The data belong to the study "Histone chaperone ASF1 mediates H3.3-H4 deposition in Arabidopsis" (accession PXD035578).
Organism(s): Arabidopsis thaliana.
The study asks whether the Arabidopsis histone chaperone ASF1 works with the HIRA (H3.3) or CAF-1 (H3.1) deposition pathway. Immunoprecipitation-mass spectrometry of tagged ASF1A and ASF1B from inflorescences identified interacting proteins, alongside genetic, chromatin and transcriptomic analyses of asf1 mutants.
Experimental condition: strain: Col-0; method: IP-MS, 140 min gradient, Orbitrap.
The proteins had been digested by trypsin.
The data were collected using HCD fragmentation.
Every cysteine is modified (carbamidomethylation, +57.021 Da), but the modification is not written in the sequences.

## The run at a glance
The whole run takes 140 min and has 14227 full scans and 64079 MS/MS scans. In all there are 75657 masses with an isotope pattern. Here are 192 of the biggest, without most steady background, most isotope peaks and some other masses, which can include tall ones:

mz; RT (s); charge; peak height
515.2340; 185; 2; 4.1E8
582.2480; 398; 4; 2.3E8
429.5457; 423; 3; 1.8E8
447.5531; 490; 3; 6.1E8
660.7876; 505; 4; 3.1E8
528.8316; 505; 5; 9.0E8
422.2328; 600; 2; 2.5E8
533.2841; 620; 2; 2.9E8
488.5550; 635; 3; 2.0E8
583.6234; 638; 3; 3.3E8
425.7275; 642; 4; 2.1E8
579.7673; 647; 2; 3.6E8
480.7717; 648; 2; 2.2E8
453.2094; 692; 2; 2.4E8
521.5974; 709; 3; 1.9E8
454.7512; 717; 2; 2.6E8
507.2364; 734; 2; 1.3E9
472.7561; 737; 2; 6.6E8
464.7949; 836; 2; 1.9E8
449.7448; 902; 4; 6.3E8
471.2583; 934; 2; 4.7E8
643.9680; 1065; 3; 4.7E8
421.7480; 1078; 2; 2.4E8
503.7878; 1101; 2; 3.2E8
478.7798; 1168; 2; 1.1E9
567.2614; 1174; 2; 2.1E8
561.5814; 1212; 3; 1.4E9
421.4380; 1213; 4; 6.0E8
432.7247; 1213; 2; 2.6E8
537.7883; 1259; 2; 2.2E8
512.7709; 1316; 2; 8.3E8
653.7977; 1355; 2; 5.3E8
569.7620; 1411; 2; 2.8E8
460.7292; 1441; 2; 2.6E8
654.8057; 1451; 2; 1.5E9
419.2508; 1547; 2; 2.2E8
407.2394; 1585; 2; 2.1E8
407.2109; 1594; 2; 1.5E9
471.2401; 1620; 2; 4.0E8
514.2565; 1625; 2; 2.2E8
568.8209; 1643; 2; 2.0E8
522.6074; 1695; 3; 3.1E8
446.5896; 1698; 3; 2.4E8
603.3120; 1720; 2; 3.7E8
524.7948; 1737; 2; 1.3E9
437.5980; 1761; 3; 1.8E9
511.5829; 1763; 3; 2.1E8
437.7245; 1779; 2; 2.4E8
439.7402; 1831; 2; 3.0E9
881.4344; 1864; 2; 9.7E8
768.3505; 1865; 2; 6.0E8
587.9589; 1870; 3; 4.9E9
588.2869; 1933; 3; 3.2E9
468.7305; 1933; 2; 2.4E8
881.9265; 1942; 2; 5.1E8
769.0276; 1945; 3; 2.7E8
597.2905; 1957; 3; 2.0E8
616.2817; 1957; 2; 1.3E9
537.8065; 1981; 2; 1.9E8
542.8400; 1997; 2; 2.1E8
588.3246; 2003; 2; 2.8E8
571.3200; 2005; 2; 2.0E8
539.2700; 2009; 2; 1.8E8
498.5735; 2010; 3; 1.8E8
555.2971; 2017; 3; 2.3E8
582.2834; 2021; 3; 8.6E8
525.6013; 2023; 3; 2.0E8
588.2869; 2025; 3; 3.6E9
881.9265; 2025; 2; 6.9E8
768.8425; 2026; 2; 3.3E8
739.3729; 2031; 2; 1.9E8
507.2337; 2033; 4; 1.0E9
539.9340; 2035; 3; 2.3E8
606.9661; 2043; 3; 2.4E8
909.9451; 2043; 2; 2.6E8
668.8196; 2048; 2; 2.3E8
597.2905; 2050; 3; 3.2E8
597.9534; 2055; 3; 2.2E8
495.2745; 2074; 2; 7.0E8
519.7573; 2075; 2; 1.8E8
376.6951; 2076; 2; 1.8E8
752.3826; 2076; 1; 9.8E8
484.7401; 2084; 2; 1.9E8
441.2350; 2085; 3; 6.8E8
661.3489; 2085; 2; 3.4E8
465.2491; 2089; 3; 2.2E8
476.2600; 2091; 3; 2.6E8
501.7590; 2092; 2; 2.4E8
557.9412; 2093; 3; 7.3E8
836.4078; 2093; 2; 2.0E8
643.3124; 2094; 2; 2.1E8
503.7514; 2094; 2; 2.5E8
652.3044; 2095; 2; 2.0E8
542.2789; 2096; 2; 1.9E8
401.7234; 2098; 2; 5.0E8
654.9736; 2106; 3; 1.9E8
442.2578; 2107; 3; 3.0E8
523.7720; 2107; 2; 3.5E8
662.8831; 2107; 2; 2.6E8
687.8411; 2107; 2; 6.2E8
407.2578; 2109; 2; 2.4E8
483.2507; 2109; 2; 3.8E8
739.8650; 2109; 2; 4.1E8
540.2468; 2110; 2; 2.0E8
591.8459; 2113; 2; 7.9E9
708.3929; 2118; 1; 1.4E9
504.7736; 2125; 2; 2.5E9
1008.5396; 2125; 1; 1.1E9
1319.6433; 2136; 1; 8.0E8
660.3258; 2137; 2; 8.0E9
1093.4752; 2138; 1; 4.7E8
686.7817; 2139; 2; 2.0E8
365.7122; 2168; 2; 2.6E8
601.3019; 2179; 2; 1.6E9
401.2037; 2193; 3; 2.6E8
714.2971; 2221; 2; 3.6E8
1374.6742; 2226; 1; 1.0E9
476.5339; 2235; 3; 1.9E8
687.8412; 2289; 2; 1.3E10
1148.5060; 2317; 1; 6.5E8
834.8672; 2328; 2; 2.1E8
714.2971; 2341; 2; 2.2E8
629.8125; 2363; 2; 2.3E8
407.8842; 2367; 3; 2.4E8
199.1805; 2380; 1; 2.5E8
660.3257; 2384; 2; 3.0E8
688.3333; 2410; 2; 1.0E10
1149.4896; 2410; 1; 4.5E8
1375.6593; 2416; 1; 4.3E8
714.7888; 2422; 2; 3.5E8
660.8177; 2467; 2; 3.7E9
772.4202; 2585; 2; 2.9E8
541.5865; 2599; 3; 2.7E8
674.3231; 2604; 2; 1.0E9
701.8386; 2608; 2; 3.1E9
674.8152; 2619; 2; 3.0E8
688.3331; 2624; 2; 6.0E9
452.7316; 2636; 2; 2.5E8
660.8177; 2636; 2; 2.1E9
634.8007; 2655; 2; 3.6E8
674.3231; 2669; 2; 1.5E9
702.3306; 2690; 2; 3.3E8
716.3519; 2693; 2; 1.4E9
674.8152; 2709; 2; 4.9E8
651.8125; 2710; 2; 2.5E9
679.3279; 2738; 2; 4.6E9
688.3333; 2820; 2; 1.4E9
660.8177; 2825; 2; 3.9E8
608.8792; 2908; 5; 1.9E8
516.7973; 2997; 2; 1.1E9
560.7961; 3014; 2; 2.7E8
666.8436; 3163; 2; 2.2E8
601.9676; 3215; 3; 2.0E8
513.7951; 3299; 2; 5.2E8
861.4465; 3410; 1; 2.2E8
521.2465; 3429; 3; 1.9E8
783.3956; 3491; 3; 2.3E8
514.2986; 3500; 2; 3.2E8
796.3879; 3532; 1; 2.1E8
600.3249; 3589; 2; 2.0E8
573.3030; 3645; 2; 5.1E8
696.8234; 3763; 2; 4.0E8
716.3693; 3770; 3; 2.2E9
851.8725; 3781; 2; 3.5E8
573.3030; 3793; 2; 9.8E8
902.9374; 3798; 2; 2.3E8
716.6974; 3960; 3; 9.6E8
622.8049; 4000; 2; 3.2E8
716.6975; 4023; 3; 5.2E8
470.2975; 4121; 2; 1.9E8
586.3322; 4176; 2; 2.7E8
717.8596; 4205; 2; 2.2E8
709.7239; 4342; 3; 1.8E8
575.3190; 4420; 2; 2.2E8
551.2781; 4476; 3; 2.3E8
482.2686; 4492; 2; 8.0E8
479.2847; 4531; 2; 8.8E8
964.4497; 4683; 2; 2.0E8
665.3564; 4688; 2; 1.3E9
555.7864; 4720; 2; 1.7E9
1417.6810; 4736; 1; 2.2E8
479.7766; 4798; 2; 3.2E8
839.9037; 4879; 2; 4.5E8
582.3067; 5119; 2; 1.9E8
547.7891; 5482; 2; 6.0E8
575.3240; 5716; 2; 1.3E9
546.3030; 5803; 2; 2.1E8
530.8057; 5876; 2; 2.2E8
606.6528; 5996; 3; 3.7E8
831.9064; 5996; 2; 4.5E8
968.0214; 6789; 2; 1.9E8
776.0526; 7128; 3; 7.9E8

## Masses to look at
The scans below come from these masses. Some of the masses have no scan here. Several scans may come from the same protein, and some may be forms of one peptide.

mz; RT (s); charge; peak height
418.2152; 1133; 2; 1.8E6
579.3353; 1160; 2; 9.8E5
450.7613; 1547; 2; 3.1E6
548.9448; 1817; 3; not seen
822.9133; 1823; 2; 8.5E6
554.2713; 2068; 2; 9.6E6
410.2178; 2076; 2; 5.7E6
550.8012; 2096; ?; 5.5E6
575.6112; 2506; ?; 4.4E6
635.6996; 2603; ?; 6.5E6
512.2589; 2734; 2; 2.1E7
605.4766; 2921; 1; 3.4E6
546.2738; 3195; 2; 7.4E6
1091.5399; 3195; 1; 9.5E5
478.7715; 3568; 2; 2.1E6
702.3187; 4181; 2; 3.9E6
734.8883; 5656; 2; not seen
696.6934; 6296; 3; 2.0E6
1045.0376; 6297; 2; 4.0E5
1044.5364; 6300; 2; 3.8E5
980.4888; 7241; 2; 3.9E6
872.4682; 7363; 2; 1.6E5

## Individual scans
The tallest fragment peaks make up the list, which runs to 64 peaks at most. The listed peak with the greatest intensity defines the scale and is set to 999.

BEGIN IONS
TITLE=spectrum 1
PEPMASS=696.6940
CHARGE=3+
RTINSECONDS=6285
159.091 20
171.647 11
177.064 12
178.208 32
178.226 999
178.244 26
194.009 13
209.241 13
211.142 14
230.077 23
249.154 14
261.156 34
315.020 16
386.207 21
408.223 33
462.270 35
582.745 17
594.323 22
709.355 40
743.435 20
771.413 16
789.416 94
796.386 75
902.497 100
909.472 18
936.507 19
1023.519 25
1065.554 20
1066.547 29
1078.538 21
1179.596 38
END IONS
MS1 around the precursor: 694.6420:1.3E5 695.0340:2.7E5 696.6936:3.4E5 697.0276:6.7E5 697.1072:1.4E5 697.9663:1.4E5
Candidate sequences:
1. KGIYPTEIYNLSDSVFNK	confident
Source protein: Protein MAK16 homolog (At1g23280, F4I4Q1)
Annotation: y2 = 261.156; b7-H2O²⁺ = 386.207; y3 = 408.223; b4 = 462.270; y5 = 594.323; y6 = 709.355; b7-H2O = 771.413; b7 = 789.416; y7 = 796.386; b8 = 902.497; y8 = 909.472; y9 = 1023.519; b9 = 1065.554; b10 = 1179.596

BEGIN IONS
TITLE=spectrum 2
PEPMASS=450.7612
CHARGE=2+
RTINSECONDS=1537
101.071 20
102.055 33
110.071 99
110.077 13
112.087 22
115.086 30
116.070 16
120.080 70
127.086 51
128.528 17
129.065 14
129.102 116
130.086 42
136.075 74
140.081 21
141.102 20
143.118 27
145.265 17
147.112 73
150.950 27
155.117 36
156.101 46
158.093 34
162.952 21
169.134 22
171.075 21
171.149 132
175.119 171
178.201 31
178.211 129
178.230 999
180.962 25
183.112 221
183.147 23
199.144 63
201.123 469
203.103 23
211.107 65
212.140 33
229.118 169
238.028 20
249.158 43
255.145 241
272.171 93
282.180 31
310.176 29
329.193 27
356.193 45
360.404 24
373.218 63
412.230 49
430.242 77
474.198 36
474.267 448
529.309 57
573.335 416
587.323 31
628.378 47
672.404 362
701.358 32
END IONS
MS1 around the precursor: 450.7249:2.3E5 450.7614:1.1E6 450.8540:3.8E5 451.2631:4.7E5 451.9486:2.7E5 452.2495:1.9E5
Candidate sequences:
1. EVVVTTPR	confident
Source protein: Protein MAK16 homolog (At1g23280, F4I4Q1)
Annotation: a1 = 102.055; imm R-NH3 = 112.087; y1-NH3 = 158.093; int. VV-CO = 171.149; y1 = 175.119; int. VV = 199.144; a2 = 201.123; int. TT = 203.103; b2-H2O = 211.107; b2 = 229.118; y2-NH3 = 255.145; y2 = 272.171; b3-H2O = 310.176; y3-NH3 = 356.193; y3 = 373.218; y4 = 474.267; y5 = 573.335; y6 = 672.404

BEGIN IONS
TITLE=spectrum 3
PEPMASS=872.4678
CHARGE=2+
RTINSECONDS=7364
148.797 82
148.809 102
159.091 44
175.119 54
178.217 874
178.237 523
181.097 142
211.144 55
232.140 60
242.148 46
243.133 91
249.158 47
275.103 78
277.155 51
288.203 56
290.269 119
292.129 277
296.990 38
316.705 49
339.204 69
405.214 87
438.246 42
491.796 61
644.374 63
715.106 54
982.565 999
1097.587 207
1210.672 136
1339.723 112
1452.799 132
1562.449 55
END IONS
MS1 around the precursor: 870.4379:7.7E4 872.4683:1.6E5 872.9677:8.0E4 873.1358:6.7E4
Candidate sequences:
1. YQLELDPQLEALVGR	confident
Source protein: Casein kinase II subunit alpha-1 (CKA1, Q08467)
Annotation: y1 = 175.119; y2 = 232.140; int. QL = 242.148; int. LE = 243.133; b2-NH3 = 275.103; b2 = 292.129; int. PQL = 339.204; b3 = 405.214; y9²⁺ = 491.796; y6 = 644.374; y9 = 982.565; y10 = 1097.587; y11 = 1210.672; y12 = 1339.723; y13 = 1452.799

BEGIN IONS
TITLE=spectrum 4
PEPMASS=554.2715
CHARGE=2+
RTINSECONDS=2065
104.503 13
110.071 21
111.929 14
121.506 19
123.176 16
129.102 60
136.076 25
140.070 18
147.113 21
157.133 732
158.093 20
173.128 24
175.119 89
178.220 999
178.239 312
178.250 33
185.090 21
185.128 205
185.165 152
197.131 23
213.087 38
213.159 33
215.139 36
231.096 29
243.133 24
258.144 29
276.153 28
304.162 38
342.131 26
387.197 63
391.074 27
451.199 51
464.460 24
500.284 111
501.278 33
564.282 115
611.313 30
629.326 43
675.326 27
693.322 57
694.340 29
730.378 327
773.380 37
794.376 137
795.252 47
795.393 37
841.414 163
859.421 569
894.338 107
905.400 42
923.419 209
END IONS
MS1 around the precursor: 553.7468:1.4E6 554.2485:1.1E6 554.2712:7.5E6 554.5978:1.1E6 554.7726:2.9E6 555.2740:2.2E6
Candidate sequences:
1. AIETELM(+15.99)ER	confident
Source protein: Protein MAK16 homolog (At1g23280, F4I4Q1)
Annotation: a2 = 157.133; y1-NH3 = 158.093; y1 = 175.119; b2 = 185.128; y2 = 304.162; y3-CH4SO = 387.197; y3 = 451.199; y4-CH4SO = 500.284; y4 = 564.282; y5-CH4SO = 629.326; y5 = 693.322; y6-CH4SO = 730.378; y6 = 794.376; y7-CH4SO = 859.421; y7-H2O = 905.400; y7 = 923.419

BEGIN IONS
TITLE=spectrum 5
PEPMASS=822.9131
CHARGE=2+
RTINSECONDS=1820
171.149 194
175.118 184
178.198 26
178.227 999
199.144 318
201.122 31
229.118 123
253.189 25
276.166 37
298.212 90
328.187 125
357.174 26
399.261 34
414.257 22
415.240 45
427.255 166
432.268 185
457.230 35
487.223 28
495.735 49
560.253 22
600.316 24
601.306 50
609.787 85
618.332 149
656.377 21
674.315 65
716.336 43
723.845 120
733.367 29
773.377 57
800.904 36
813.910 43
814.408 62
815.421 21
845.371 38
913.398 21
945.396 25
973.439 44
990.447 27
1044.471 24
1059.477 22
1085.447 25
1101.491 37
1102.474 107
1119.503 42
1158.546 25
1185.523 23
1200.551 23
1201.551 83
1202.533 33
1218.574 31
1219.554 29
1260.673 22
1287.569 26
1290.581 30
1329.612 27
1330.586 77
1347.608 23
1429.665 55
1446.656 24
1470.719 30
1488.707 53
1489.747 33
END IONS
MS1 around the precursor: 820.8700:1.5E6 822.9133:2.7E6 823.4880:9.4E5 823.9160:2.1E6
Candidate sequences:
1. VVVEVEQEDADTRR	confident
Source protein: Protein MAK16 homolog (At1g23280, F4I4Q1)
Annotation: a2 = 171.149; y1 = 175.118; b2 = 199.144; int. VE-CO = 201.122; int. VE = 229.118; b3 = 298.212; int. VVE = 328.187; int. VEQ = 357.174; a4 = 399.261; y3-H2O = 414.257; y3-NH3 = 415.240; b4 = 427.255; y3 = 432.268; int. VEVE = 457.230; y8-NH3²⁺ = 487.223; y8²⁺ = 495.735; y9²⁺ = 560.253; y5-H2O = 600.316; y5-NH3 = 601.306; y10²⁺ = 609.787; y5 = 618.332; y11²⁺ = 674.315; y6-NH3 = 716.336; y12²⁺ = 723.845; y6 = 733.367; y13²⁺ = 773.377; precursor-H2O²⁺ = 813.910; precursor-NH3²⁺ = 814.408; y7-NH3 = 845.371; y8-NH3 = 973.439; y8 = 990.447; y9-H2O = 1101.491; y9-NH3 = 1102.474; y9 = 1119.503; y10-H2O = 1200.551; y10-NH3 = 1201.551; y10 = 1218.574; y11-H2O = 1329.612; y11-NH3 = 1330.586; y11 = 1347.608; y12-NH3 = 1429.665; b13 = 1470.719

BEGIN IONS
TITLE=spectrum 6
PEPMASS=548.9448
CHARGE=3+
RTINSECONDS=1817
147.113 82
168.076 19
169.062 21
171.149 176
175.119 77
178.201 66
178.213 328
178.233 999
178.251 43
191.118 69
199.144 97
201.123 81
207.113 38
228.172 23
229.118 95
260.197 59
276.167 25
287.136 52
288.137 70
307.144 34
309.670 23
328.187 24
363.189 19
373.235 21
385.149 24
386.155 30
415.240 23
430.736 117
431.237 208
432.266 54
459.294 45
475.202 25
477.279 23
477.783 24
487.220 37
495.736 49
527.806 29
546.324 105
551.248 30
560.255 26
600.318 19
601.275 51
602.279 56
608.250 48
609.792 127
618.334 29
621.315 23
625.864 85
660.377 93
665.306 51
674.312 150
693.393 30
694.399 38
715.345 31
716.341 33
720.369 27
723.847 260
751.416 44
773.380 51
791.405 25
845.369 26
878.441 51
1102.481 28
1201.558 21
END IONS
The same neutral mass as scan 5, at another charge and at about the same time. Recurring here: scan 5's y3, y5, y8²⁺, y9²⁺, y10²⁺, y11²⁺, y12²⁺ and y13²⁺.
Candidate sequences:
1. VVVEVEQEDADTRR	confident
Source protein: Protein MAK16 homolog (At1g23280, F4I4Q1)
Annotation: a2 = 171.149; y1 = 175.119; b2 = 199.144; y5²⁺ = 309.670; int. VVE = 328.187; y3-NH3 = 415.240; y3 = 432.266; y8-NH3²⁺ = 487.220; y8²⁺ = 495.736; y9-H2O²⁺ = 551.248; y9²⁺ = 560.255; y5-H2O = 600.318; y10-NH3²⁺ = 601.275; y10²⁺ = 609.792; y5 = 618.334; y11-H2O²⁺ = 665.306; y11²⁺ = 674.312; y6-H2O = 715.345; y6-NH3 = 716.341; y12²⁺ = 723.847; y13²⁺ = 773.380; y7-NH3 = 845.369; y9-NH3 = 1102.481; y10-NH3 = 1201.558

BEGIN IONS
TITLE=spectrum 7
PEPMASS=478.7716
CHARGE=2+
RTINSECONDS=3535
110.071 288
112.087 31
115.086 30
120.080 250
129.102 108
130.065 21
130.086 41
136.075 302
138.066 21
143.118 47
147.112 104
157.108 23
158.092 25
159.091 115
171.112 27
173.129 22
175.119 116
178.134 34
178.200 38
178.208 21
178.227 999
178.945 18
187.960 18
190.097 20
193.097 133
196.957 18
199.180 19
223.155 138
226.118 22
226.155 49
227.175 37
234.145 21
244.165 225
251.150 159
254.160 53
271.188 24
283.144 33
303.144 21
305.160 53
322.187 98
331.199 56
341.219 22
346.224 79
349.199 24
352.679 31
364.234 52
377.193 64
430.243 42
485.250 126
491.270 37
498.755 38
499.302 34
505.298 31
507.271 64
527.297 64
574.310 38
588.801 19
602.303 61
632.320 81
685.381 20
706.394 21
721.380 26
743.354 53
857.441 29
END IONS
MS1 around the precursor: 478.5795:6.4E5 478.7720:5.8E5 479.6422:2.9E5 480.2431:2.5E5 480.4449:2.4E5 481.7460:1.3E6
Candidate sequences:
1. HLLYWPK	confident
Source protein: Protein MAK16 homolog (At1g23280, F4I4Q1)
Annotation: imm H = 110.071; y1-H2O = 129.102; y1-NH3 = 130.086; imm Y = 136.075; y1 = 147.112; imm W = 159.091; a2 = 223.155; y2-H2O = 226.155; y2 = 244.165; b2 = 251.150; b3-H2O = 346.224; b3 = 364.234; y3 = 430.243; a4 = 499.302; b4 = 527.297; y5 = 706.394

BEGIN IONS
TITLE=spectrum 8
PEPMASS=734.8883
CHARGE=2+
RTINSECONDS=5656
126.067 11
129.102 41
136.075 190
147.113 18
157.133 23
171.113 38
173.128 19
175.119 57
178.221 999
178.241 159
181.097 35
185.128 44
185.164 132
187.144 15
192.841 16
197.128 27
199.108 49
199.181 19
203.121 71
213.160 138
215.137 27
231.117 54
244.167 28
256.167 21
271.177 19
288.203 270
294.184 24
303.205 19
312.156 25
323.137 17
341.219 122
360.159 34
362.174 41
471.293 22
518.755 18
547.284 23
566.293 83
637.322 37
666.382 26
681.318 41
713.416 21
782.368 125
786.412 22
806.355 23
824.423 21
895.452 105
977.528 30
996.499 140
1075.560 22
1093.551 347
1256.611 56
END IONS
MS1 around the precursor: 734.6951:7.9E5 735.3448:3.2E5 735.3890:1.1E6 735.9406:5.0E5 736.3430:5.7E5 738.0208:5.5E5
Candidate sequences:
1. VLYPTLTDYDIR	confident
Source protein: Casein kinase II subunit alpha-1 (CKA1, Q08467) (or a close relative)
Annotation: imm Y = 136.075; int. PT-CO = 171.113; y1 = 175.119; int. PT-H2O = 181.097; a2 = 185.164; int. TL-CO = 187.144; int. TL-H2O = 197.128; int. PT = 199.108; b2 = 213.160; int. TL = 215.137; y2-NH3 = 271.177; y2 = 288.203; y9²⁺ = 547.284; y4 = 566.293; y5 = 681.318; y6 = 782.368; y7 = 895.452; y8 = 996.499; y9 = 1093.551; y10 = 1256.611

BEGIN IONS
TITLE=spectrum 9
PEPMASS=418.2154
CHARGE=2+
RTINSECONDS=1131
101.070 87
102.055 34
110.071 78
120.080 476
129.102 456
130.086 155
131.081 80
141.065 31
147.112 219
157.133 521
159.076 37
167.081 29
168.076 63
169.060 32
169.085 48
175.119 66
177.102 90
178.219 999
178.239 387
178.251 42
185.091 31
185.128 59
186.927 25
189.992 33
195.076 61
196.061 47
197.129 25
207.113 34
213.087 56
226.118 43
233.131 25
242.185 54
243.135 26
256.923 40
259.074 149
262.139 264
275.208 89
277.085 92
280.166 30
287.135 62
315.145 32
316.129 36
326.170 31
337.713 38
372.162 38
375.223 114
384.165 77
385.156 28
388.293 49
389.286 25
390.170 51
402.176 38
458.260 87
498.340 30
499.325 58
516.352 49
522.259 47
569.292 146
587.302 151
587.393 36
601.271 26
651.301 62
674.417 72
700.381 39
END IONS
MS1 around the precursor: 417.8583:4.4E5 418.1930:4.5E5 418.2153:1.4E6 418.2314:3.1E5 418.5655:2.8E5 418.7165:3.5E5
Candidate sequences:
1. ALEM(+15.99)IDK	confident
Source protein: Protein MAK16 homolog (At1g23280, F4I4Q1)
Annotation: imm E = 102.055; y1-H2O = 129.102; y1-NH3 = 130.086; y1 = 147.112; a2 = 157.133; b2 = 185.128; y2 = 262.139; y3 = 375.223; int. LEM(+15.99) = 390.170; y4-CH4SO = 458.260; y4 = 522.259; y5-CH4SO = 587.302; y5 = 651.301

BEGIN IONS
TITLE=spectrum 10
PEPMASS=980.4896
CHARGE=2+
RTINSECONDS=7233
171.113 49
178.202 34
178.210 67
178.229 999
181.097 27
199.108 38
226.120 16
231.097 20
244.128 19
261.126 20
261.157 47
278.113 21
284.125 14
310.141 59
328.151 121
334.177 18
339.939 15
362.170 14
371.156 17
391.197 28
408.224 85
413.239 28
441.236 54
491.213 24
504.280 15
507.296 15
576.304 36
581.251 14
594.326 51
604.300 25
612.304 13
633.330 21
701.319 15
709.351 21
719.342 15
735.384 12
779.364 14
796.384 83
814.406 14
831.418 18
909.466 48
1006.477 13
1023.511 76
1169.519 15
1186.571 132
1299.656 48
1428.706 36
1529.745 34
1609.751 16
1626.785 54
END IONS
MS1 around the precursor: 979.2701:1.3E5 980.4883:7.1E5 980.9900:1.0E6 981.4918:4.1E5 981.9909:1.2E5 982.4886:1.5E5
Relative to scan 1, the neutral mass is about 128.10 Da lighter. Shared peaks include scan 1's y2, y3, y5, y6, y7, y8 and y9. Shifted by that mass: that scan's b4 to 334.177 (b3 here).
Candidate sequences:
1. GIYPTEIYNLSDSVFNK	confident
Source protein: Protein MAK16 homolog (At1g23280, F4I4Q1)
Annotation: b2 = 171.113; y2-NH3 = 244.128; y2 = 261.157; int. PTE-H2O = 310.141; int. PTE = 328.151; b3 = 334.177; int. YPT = 362.170; y3-NH3 = 391.197; y3 = 408.224; int. PTEI = 441.236; int. YPTE = 491.213; int. IYNL = 504.280; y4 = 507.296; y5 = 594.326; int. PTEIY = 604.300; y6 = 709.351; y7-NH3 = 779.364; y7 = 796.384; y8 = 909.466; y9-NH3 = 1006.477; y9 = 1023.511; y10 = 1186.571; y11 = 1299.656; y12 = 1428.706; y13 = 1529.745; y14 = 1626.785

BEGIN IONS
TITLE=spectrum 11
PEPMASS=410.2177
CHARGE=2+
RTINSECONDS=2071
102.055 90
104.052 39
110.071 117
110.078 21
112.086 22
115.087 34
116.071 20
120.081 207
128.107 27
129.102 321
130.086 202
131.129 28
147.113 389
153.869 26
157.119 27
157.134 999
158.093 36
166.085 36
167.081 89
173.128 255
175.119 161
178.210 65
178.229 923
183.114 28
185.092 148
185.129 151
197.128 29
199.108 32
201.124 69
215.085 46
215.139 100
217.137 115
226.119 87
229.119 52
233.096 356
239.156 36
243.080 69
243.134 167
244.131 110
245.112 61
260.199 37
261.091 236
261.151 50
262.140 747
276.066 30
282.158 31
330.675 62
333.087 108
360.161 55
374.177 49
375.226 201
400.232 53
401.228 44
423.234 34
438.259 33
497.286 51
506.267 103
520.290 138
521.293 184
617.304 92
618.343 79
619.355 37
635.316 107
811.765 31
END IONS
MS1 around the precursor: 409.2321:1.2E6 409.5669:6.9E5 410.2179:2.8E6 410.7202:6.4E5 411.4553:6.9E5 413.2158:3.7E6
Compared with scan 9, the neutral mass is about 16.00 Da lighter. Recurring here: scan 9's b2, y1, y2 and y3. Shifted by that mass: scan 9's y4 to 506.267, y5 to 635.316.
Candidate sequences:
1. ALEMIDK	fairly confident
Source protein: Protein MAK16 homolog (At1g23280, F4I4Q1)
Annotation: imm E = 102.055; imm M = 104.052; y1-H2O = 129.102; y1-NH3 = 130.086; y1 = 147.113; a2 = 157.134; b2 = 185.129; y2-H2O = 244.131; y2-NH3 = 245.112; y2 = 262.140; int. MID = 360.161; int. LEM = 374.177; y3 = 375.226; y4 = 506.267; y5-H2O = 617.304; y5 = 635.316

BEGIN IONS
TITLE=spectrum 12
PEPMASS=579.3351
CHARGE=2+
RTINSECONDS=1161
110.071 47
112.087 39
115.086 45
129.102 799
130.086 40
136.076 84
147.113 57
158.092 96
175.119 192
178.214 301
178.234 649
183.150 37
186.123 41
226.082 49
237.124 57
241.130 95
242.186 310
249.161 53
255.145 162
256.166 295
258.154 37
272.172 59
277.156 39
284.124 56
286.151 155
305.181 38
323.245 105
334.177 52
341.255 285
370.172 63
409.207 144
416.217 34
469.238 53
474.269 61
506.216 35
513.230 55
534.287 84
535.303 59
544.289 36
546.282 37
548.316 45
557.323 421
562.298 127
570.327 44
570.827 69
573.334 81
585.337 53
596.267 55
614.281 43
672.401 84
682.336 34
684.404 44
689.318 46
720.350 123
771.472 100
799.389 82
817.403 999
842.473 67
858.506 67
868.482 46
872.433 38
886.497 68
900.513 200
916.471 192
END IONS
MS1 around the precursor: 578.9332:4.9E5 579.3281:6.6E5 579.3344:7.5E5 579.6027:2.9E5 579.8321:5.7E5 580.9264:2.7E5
Relative to scan 2, the neutral mass is about 257.15 Da heavier. The peaks in common include scan 2's y1, y2, y4, y5 and y6.
Candidate sequences:
1. TREVVVTTPR	confident
Source protein: Protein MAK16 homolog (At1g23280, F4I4Q1)
Annotation: imm R-NH3 = 112.087; y1-NH3 = 158.092; y1 = 175.119; b2-NH3 = 241.130; y2-NH3 = 255.145; b2 = 258.154; y2 = 272.172; b3-NH3 = 370.172; b4-NH3 = 469.238; y4 = 474.269; precursor-H2O²⁺ = 570.327; precursor-NH3²⁺ = 570.827; y5 = 573.334; b5 = 585.337; y6 = 672.401; b6 = 684.404; y7 = 771.472; a8 = 858.506; b8-H2O = 868.482; b8 = 886.497; y8 = 900.513

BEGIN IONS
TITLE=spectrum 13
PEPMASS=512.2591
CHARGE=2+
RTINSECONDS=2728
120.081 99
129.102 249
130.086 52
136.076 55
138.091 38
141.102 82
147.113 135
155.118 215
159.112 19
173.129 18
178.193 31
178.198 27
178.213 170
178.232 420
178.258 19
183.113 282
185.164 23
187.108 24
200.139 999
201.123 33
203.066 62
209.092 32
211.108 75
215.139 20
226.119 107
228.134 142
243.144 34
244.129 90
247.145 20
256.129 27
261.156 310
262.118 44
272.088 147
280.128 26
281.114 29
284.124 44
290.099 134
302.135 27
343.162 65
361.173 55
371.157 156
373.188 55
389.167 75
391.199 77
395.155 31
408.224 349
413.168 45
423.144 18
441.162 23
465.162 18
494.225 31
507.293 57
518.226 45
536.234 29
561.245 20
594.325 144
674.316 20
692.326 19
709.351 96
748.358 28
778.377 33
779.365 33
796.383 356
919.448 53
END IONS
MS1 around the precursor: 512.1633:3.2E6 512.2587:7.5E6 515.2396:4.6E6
Against scan 10, the neutral mass is about 936.46 Da lighter. Recurring here: scan 10's y2, y3, y4, y5, y6 and y7.
Candidate sequences:
1. NLSDSVFNK	confident
Source protein: Protein MAK16 homolog (At1g23280, F4I4Q1)
Annotation: imm F = 120.081; y1-H2O = 129.102; y1-NH3 = 130.086; y1 = 147.113; int. SV-CO = 159.112; int. LS-CO = 173.129; int. LS-H2O = 183.113; int. SV = 187.108; a2 = 200.139; int. LS = 201.123; int. SD = 203.066; b2-NH3 = 211.108; b2 = 228.134; y2-H2O = 243.144; y2-NH3 = 244.129; int. VF = 247.145; y2 = 261.156; int. FN = 262.118; int. SDS-H2O = 272.088; int. DSV-H2O = 284.124; int. SDS = 290.099; int. DSV = 302.135; int. SDSV = 389.167; y3-NH3 = 391.199; y3 = 408.224; b4-NH3 = 413.168; y4 = 507.293; y5 = 594.325; y6-NH3 = 692.326; y6 = 709.351; y7-H2O = 778.377; y7 = 796.383

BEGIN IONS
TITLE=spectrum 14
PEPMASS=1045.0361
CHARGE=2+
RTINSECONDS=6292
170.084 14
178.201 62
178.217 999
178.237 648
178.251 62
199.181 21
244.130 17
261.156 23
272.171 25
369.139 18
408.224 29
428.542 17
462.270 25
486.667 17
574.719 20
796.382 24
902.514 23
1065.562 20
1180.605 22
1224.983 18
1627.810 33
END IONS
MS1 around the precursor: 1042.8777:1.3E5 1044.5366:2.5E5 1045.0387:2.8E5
Candidate sequences:
1. KGIYPTEIYNLSDSVFNK via the M+1 peak	fairly confident
2. KGIYPTEIYN(+0.98)LSDSVFNK	doubtful
The 1 Da shift has two readings: isotope or deamidation.
Source protein: Protein MAK16 homolog (At1g23280, F4I4Q1)
Annotation for the leading candidate: y2-NH3 = 244.130; y2 = 261.156; y3 = 408.224; b4 = 462.270; y7 = 796.382; b9 = 1065.562

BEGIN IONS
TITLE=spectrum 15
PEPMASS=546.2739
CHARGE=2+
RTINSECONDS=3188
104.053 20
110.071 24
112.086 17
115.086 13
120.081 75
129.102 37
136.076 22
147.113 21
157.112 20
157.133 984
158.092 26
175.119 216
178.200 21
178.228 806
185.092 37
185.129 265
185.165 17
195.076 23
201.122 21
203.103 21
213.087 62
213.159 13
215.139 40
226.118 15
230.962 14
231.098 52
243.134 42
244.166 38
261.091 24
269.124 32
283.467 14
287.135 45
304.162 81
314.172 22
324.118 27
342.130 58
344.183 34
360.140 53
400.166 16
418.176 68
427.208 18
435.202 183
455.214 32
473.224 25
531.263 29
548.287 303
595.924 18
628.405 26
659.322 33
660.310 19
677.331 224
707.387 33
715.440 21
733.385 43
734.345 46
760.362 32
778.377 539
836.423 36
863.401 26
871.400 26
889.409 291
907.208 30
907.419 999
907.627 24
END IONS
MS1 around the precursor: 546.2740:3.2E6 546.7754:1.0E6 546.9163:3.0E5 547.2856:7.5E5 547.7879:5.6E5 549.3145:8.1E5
Against scan 4, the neutral mass is about 16.00 Da lighter. Recurring here: scan 4's b2, y1 and y2. Shifted by that mass: scan 4's y3 to 435.202, y4 to 548.287, y5 to 677.331, y6 to 778.377, y7 to 907.419.
Candidate sequences:
1. AIETELMER	confident
Source protein: Protein MAK16 homolog (At1g23280, F4I4Q1)
Annotation: imm M = 104.053; imm R-NH3 = 112.086; a2 = 157.133; y1-NH3 = 158.092; y1 = 175.119; b2 = 185.129; int. ET-CO = 203.103; int. ET-H2O = 213.087; int. IE-CO = 215.139; int. ET = 231.098; int. IE = 243.134; int. ME = 261.091; y2-NH3 = 287.135; y2 = 304.162; b3 = 314.172; int. ETE-H2O = 342.130; int. IET = 344.183; int. ETE = 360.140; y3-NH3 = 418.176; y3 = 435.202; int. IETE = 473.224; y4-NH3 = 531.263; y4 = 548.287; y5-H2O = 659.322; y5 = 677.331; y6-H2O = 760.362; y6 = 778.377; y7-H2O = 889.409; y7 = 907.419

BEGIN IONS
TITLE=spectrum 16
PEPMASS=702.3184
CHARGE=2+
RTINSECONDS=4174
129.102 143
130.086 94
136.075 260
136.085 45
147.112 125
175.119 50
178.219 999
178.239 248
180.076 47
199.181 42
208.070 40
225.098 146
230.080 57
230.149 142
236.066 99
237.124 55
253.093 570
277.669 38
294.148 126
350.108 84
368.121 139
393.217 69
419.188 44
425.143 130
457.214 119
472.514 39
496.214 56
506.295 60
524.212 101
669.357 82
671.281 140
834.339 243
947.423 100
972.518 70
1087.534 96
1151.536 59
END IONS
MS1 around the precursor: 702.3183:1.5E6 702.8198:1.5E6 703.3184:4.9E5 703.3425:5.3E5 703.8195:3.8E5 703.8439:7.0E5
Candidate sequences:
1. DHDGVFYLYM(+15.99)K	confident
Source protein: Protein MAK16 homolog (At1g23280, F4I4Q1)
Annotation: y1-H2O = 129.102; y1-NH3 = 130.086; imm Y = 136.075; y1 = 147.112; a2 = 225.098; y2-CH4SO = 230.149; b2 = 253.093; y2 = 294.148; b3-H2O = 350.108; b3 = 368.121; b4 = 425.143; y3 = 457.214; a5 = 496.214; y4-CH4SO = 506.295; b5 = 524.212; y5-CH4SO = 669.357; b6 = 671.281; b7 = 834.339; b8 = 947.423; y8-CH4SO = 972.518; y9 = 1151.536

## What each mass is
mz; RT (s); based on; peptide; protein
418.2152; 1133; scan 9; ALEM(+15.99)IDK; Protein MAK16 homolog (F4I4Q1)
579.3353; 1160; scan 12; TREVVVTTPR; Protein MAK16 homolog (F4I4Q1)
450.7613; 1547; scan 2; EVVVTTPR; Protein MAK16 homolog (F4I4Q1)
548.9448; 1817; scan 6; VVVEVEQEDADTRR; Protein MAK16 homolog (F4I4Q1)
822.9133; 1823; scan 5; VVVEVEQEDADTRR; Protein MAK16 homolog (F4I4Q1)
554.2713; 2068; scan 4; AIETELM(+15.99)ER; Protein MAK16 homolog (F4I4Q1)
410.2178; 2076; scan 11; ALEMIDK; Protein MAK16 homolog (F4I4Q1)
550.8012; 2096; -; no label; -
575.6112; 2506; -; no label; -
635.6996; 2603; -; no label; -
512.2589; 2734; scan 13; NLSDSVFNK; Protein MAK16 homolog (F4I4Q1)
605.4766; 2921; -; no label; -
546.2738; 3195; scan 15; AIETELMER; Protein MAK16 homolog (F4I4Q1)
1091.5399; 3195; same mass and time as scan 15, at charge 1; AIETELMER; Protein MAK16 homolog (F4I4Q1)
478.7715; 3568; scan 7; HLLYWPK; Protein MAK16 homolog (F4I4Q1)
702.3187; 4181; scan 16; DHDGVFYLYM(+15.99)K; Protein MAK16 homolog (F4I4Q1)
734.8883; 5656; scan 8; VLYPTLTDYDIR; CKA1 (or a close relative)
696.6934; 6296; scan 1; KGIYPTEIYNLSDSVFNK; Protein MAK16 homolog (F4I4Q1)
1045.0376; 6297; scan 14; KGIYPTEIYNLSDSVFNK via the M+1 peak; Protein MAK16 homolog (F4I4Q1)
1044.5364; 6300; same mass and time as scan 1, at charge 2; KGIYPTEIYNLSDSVFNK; Protein MAK16 homolog (F4I4Q1)
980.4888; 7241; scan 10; GIYPTEIYNLSDSVFNK; Protein MAK16 homolog (F4I4Q1)
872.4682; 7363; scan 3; YQLELDPQLEALVGR; CKA1

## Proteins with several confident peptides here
- Scans 1, 2, 4, 5, 6, 7, 9, 10, 11, 12, 13, 14, 15 and 16: 10 peptides of Protein MAK16 homolog (At1g23280, F4I4Q1). These scans cover residues 55-65, 89-102, 129-138, 160-168, 171-188 and 283-296 of its 303 residues.
- Scans 3 and 8: 2 peptides of Casein kinase II subunit alpha-1 (CKA1, Q08467). These scans cover residues 194-205 and 332-346 of its 409 residues. 1 of the peptides could also come from a close relative.